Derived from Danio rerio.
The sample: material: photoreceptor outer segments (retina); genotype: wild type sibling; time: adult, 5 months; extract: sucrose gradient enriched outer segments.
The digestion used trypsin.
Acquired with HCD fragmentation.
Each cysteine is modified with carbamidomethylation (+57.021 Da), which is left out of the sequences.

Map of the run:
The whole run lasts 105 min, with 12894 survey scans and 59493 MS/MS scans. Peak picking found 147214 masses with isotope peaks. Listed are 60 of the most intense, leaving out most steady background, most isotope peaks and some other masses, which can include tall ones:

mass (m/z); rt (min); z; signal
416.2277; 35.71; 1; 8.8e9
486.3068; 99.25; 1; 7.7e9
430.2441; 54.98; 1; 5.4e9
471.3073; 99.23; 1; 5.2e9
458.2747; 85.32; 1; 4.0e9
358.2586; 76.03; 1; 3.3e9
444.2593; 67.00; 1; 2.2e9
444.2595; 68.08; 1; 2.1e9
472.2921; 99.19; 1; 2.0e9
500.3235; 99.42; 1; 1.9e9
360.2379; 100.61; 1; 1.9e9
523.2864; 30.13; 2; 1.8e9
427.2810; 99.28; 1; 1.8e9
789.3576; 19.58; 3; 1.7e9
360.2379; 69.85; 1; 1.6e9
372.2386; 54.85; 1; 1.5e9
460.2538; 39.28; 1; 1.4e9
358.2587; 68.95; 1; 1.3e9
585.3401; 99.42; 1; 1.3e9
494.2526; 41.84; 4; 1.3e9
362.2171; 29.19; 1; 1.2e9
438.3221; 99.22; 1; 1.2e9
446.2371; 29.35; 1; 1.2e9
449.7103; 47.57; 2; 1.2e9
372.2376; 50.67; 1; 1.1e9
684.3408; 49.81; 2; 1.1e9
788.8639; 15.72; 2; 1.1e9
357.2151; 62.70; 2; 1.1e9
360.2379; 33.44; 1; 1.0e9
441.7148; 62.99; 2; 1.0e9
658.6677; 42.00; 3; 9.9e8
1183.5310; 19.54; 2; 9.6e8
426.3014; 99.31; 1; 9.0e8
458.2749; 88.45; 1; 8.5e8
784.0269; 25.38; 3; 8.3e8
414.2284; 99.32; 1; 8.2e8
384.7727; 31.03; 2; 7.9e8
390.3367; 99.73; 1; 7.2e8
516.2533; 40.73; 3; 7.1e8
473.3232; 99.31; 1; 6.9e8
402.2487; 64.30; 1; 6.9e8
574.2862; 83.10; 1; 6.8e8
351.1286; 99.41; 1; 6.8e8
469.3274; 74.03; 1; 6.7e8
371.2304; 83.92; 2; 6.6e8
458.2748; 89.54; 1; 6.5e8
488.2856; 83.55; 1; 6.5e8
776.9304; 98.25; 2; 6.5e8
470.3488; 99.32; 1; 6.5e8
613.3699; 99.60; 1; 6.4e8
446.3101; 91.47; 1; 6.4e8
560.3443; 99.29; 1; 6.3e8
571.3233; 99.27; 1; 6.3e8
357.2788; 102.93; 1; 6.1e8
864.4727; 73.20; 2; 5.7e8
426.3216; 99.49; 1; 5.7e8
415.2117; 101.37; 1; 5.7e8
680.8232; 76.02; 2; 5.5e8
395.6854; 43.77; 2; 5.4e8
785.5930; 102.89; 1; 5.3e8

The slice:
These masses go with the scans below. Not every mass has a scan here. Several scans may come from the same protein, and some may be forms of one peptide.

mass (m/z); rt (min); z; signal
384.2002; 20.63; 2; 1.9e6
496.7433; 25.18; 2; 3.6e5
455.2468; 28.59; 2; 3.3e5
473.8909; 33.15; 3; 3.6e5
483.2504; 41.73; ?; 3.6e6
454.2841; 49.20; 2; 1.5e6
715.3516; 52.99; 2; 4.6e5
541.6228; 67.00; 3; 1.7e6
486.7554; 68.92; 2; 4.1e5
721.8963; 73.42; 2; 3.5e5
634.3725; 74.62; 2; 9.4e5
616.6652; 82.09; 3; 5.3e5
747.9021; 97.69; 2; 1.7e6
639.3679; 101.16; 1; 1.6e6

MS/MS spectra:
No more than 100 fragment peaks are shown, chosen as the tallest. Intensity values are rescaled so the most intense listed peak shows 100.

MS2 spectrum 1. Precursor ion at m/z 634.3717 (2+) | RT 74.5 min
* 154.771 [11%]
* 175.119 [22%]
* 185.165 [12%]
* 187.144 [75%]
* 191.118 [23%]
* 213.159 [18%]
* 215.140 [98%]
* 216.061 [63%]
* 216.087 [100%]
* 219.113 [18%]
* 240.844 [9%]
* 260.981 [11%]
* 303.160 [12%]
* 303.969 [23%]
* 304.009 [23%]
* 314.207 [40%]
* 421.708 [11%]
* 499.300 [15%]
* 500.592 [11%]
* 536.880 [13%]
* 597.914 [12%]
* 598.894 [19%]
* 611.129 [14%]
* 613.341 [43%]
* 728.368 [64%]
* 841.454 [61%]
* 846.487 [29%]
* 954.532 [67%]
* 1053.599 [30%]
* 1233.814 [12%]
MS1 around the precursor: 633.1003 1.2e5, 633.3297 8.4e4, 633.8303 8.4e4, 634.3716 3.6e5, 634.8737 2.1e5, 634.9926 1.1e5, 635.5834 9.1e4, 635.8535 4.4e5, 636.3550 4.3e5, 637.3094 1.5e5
Assignment: TLVLLDNPNIR - 0.99
From: Dolichyl-diphosphooligosaccharide--protein glycosyltransferase 48 kDa subunit (ddost, Q6NYS8)
Marked peaks:
- 175.119: y1
- 185.165: LV-CO internal
- 187.144: a2
- 213.159: LV internal
- 215.140: b2
- 314.207: b3
- 499.300: y4
- 613.341: y5
- 728.368: y6
- 841.454: y7
- 954.532: y8
- 1053.599: y9

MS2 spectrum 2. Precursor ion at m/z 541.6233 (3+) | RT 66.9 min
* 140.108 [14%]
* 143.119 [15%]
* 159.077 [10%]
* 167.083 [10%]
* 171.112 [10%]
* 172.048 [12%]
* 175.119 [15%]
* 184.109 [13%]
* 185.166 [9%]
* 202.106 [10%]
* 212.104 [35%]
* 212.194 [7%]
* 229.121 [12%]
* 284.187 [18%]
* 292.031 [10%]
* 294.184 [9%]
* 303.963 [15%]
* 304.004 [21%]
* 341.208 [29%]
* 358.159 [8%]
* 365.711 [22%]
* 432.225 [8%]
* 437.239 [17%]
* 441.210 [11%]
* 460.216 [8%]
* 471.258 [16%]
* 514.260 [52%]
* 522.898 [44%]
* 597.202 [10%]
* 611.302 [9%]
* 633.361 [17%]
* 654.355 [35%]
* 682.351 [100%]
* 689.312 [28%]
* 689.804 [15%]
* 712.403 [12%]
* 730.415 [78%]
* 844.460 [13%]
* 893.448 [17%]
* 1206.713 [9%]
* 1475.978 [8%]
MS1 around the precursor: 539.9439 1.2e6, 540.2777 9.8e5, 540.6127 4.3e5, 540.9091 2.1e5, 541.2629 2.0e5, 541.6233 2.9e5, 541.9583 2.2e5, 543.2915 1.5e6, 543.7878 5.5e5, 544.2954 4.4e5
Assignment: RDELPAPNPPLEFK - 0.90
From: ATPase H+ transporting accessory protein 1a precursor (atp6ap1a, F1R9A7)
Marked peaks:
- 184.109: PN-CO internal
- 212.104: PN internal
- 294.184: y2
- 358.159: DEL internal
- 365.711: y6 2+
- 437.239: PPLE internal
- 471.258: y8 2+
- 514.260: b4
- 633.361: y5
- 654.355: a6
- 682.351: b6
- 712.403: y6-H2O
- 730.415: y6
- 844.460: y7
- 893.448: b8

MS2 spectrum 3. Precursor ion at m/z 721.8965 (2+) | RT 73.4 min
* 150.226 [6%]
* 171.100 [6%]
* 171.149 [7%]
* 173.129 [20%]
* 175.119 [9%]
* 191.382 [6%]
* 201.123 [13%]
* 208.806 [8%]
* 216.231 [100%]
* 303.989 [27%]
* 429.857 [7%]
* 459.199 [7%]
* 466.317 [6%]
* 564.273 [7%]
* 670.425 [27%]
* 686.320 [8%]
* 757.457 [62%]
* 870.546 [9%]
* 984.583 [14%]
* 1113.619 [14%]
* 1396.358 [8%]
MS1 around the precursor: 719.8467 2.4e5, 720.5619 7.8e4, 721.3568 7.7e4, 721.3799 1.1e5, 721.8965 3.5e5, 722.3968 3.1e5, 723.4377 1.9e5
Assignment: SLEENISPITLAR - 0.99
From: Probable cysteine--tRNA ligase, mitochondrial (cars2, A0AA70QHQ6)
Marked peaks:
- 173.129: a2
- 175.119: y1
- 201.123: b2
- 670.425: y6
- 757.457: y7
- 870.546: y8
- 984.583: y9
- 1113.619: y10

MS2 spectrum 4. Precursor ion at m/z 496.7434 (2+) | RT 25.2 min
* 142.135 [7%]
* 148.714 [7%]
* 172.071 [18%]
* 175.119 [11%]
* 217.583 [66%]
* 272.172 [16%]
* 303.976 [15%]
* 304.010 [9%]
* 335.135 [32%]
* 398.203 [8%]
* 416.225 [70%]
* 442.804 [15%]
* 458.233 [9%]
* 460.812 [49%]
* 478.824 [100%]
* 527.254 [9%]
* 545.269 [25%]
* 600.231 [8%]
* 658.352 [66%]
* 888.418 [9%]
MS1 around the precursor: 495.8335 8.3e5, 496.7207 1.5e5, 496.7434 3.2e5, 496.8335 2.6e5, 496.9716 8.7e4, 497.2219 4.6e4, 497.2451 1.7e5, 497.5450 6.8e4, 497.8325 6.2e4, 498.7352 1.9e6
Assignment: NGYIEPGSR - 0.99
From: Inosine-5'-monophosphate dehydrogenase 1a (impdh1a, Q6GMG5)
Marked peaks:
- 172.071: b2
- 175.119: y1
- 335.135: b3
- 416.225: y4
- 527.254: y5-H2O
- 545.269: y5
- 658.352: y6

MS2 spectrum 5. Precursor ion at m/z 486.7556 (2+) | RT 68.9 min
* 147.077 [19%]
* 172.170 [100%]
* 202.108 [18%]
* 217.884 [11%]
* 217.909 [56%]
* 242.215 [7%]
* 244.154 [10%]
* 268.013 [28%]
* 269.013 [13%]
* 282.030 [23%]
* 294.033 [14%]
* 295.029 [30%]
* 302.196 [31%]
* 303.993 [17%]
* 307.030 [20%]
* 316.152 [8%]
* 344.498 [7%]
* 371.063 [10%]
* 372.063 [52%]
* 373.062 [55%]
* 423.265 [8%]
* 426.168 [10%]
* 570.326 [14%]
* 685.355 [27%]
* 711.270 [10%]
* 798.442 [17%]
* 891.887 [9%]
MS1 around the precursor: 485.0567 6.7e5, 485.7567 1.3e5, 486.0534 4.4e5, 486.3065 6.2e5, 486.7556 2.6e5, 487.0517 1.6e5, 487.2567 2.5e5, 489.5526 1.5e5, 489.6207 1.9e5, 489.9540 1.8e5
Assignment: SSLDFYLK - 0.90
From: Thialysine N-epsilon-acetyltransferase (sat2a.1, A0AC58G3Y1)
Marked peaks:
- 147.077: a2
- 423.265: y3
- 570.326: y4
- 685.355: y5
- 798.442: y6

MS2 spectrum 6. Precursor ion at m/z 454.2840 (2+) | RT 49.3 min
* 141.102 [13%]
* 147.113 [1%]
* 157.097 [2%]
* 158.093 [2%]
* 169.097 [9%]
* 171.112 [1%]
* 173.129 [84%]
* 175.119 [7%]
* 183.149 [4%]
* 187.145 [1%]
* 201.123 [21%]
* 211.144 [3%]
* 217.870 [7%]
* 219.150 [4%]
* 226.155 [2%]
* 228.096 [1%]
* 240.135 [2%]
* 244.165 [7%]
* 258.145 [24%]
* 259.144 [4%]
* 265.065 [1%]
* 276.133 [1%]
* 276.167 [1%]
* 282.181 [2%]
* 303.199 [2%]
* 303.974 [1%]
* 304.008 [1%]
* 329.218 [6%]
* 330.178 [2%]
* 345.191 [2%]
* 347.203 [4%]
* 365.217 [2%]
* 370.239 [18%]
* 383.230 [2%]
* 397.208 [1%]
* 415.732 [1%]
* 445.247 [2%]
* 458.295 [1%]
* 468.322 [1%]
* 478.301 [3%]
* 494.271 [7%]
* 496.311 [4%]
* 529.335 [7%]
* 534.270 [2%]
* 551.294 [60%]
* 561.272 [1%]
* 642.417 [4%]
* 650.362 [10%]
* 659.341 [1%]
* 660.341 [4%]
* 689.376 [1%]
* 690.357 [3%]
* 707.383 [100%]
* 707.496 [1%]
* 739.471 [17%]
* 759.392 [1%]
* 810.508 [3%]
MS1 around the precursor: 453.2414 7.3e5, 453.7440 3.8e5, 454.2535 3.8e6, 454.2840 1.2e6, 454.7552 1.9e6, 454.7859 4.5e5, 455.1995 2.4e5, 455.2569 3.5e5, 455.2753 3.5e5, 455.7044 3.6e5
Assignment: PAPLATLPK - 0.99
From: NADH dehydrogenase [ubiquinone] 1 beta subcomplex subunit 4 (ndufb4, Q6PBK0)
Marked peaks:
- 141.102: a2
- 147.113: y1
- 169.097: b2
- 226.155: y2-H2O
- 244.165: y2
- 370.239: y7 2+
- 458.295: y4
- 529.335: y5
- 642.417: y6
- 739.471: y7
- 810.508: y8

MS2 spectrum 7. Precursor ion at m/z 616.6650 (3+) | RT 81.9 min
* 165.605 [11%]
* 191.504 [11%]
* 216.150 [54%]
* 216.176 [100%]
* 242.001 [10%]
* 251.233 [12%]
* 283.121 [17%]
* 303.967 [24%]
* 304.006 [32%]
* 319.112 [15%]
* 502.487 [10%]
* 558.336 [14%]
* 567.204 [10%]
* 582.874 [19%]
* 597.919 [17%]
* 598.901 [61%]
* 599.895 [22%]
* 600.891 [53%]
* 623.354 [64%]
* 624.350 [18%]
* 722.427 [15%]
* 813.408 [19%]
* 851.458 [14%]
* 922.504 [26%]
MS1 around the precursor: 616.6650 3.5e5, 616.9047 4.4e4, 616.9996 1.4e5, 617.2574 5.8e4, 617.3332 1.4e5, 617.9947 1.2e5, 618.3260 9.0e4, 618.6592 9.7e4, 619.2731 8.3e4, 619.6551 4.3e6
Assignment: NPFFHGIIAEVPEHLK - 0.90
From: Thialysine N-epsilon-acetyltransferase (sat2a.1, A0AC58G3Y1)
Marked peaks:
- 623.354: y5
- 722.427: y6
- 813.408: b7
- 851.458: y7
- 922.504: y8

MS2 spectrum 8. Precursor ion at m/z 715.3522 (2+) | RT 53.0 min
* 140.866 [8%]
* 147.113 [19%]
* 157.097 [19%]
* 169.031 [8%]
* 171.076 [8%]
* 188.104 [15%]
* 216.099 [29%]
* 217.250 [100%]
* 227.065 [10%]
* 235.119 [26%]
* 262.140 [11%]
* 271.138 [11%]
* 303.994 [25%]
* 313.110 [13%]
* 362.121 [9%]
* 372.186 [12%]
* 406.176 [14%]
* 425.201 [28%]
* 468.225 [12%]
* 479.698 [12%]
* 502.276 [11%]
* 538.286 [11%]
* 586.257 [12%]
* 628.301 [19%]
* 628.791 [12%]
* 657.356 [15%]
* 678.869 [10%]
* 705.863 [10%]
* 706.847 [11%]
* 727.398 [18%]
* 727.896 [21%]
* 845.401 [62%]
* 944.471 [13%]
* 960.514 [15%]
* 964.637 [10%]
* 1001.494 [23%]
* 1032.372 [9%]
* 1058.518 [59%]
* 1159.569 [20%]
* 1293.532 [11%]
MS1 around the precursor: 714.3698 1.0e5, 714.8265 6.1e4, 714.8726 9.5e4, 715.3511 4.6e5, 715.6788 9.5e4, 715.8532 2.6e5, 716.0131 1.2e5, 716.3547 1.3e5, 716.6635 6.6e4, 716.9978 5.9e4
Assignment: GVNTGGVGSYIYDK - 0.99
From: Cysteine-rich protein 2 (crip2, F1QZB0)
Marked peaks:
- 147.113: y1
- 157.097: b2
- 188.104: NT-CO internal
- 216.099: NT internal
- 262.140: y2
- 271.138: b3
- 372.186: b4
- 425.201: y3
- 468.225: b6-H2O
- 538.286: y4
- 628.301: y12-H2O 2+
- 628.791: y12-NH3 2+
- 706.847: prec-NH3 2+
- 845.401: y7
- 944.471: y8
- 1001.494: y9
- 1058.518: y10
- 1159.569: y11

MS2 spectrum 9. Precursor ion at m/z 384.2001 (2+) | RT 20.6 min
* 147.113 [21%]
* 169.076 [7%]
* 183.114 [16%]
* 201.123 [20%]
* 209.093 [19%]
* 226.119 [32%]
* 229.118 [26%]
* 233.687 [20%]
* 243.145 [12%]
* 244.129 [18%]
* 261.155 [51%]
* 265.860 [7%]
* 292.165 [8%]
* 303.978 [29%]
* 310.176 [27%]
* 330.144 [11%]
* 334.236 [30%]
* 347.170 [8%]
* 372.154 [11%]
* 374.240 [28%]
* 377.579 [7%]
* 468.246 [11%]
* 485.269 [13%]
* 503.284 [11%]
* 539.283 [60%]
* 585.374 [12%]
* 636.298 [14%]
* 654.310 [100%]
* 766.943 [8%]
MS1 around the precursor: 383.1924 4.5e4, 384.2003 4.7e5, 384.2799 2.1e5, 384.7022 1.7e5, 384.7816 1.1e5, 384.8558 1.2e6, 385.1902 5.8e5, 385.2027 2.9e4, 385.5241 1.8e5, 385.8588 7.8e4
Assignment: IDAGTYK - 0.98
From: NADH dehydrogenase [ubiquinone] 1 beta subcomplex subunit 4 (ndufb4, Q6PBK0)
Marked peaks:
- 147.113: y1
- 201.123: a2
- 229.118: b2
- 292.165: y2-H2O
- 310.176: y2
- 468.246: y4
- 539.283: y5
- 636.298: y6-H2O
- 654.310: y6

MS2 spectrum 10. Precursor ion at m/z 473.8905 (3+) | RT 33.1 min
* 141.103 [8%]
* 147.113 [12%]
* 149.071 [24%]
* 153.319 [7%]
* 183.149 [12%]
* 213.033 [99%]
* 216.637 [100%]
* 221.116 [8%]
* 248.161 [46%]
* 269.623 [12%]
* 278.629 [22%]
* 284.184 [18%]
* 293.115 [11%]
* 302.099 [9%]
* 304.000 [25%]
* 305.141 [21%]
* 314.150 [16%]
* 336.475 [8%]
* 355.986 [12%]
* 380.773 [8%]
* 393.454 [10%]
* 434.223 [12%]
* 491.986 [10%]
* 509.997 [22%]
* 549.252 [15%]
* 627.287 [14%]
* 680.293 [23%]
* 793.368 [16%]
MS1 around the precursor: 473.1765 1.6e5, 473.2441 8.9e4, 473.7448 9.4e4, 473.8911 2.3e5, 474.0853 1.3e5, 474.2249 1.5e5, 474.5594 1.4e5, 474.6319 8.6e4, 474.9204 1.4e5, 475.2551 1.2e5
Assignment: PAYHSALMDADTK - 0.99
From: Actin-related protein 2/3 complex subunit 3 (arpc3, Q6ZM62)
Marked peaks:
- 141.103: a2
- 147.113: y1
- 248.161: y2
- 269.623: b5-H2O 2+
- 278.629: b5 2+
- 302.099: DAD internal
- 305.141: b6-H2O 2+
- 314.150: b6 2+
- 434.223: y4
- 549.252: y5
- 627.287: b6
- 680.293: y6
- 793.368: y7

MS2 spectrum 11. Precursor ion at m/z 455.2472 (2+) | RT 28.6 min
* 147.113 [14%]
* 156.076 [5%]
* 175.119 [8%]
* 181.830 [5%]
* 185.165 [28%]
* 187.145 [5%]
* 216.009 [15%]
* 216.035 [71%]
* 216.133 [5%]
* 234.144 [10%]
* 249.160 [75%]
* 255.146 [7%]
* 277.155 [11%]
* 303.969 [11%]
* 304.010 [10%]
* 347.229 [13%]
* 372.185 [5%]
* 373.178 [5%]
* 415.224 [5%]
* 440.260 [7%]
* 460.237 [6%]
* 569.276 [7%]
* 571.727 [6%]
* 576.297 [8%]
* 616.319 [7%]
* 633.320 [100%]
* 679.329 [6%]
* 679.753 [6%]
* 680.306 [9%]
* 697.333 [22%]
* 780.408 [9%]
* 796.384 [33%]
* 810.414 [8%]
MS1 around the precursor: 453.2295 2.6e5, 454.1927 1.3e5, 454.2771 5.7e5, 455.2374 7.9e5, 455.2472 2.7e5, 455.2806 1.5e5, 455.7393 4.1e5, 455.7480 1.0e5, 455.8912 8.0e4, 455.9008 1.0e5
Assignment: VLQM[Oxidation]QFK - 0.95
From: Myelin protein zero-like 1 like (mpzl1l, E7F7T2)
Marked peaks:
- 147.113: y1
- 185.165: a2
- 277.155: y2-NH3
- 569.276: y4
- 616.319: b5
- 680.306: y5-NH3
- 697.333: y5
- 810.414: y6

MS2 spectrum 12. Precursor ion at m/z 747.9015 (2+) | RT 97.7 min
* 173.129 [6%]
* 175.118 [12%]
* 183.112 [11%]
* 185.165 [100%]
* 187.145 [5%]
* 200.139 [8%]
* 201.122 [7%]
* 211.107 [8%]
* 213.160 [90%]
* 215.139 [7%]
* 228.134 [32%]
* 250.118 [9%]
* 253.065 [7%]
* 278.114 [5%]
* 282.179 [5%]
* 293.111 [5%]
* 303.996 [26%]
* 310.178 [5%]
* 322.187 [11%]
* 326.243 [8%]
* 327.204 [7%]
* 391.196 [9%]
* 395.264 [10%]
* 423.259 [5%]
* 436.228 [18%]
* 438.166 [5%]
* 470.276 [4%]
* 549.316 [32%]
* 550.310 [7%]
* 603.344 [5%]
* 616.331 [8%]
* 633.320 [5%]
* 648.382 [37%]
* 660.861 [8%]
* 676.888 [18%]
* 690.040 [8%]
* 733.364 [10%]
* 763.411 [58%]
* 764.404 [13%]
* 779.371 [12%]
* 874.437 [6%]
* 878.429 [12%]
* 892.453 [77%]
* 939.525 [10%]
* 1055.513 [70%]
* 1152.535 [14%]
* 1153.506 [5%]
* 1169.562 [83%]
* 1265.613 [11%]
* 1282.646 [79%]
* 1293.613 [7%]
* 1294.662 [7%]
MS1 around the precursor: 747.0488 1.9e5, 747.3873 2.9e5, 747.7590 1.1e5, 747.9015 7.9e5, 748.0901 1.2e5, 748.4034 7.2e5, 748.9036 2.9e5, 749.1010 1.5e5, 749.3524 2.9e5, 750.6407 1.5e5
Assignment: LVLNYEDVLNFR - 0.99
From: ATPase H+ transporting accessory protein 1a precursor (atp6ap1a, F1R9A7)
Marked peaks:
- 175.118: y1
- 185.165: a2
- 200.139: LN-CO internal
- 213.160: b2
- 228.134: LN internal
- 250.118: NY-CO internal
- 278.114: NY internal
- 293.111: YE internal
- 322.187: y2
- 326.243: b3
- 327.204: VLN internal
- 391.196: LNY internal
- 423.259: b4-NH3
- 436.228: y3
- 549.316: y4
- 603.344: b5
- 633.320: y10-NH3 2+
- 648.382: y5
- 763.411: y6
- 874.437: y7-H2O
- 892.453: y7
- 1055.513: y8
- 1152.535: y9-NH3
- 1169.562: y9
- 1265.613: y10-NH3
- 1282.646: y10

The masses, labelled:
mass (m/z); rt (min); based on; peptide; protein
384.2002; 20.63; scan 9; IDAGTYK; ndufb4
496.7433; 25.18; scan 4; NGYIEPGSR; impdh1a
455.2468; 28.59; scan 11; VLQM[Oxidation]QFK; mpzl1l
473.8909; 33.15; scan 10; PAYHSALMDADTK; arpc3
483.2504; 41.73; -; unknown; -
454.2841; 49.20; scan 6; PAPLATLPK; ndufb4
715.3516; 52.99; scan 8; GVNTGGVGSYIYDK; crip2
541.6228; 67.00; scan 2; RDELPAPNPPLEFK; atp6ap1a
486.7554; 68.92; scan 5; SSLDFYLK; sat2a.1
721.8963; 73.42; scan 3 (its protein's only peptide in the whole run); SLEENISPITLAR; cars2 (rests on one peptide)
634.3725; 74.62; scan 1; TLVLLDNPNIR; ddost
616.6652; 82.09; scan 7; NPFFHGIIAEVPEHLK; sat2a.1
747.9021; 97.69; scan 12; LVLNYEDVLNFR; atp6ap1a
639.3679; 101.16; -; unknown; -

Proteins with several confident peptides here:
- Scans 2 and 12: 2 peptides of ATPase H+ transporting accessory protein 1a precursor (atp6ap1a, F1R9A7). These scans cover residues 235-248 and 302-313 of its 466 residues.
- Scans 5 and 7: 2 peptides of Thialysine N-epsilon-acetyltransferase (sat2a.1, A0AC58G3Y1). These scans cover residues 48-63 and 134-141 of its 171 residues.
- Scans 6 and 9: 2 peptides of NADH dehydrogenase [ubiquinone] 1 beta subcomplex subunit 4 (ndufb4, Q6PBK0). These scans cover residues 9-17 and 117-123 of its 130 residues.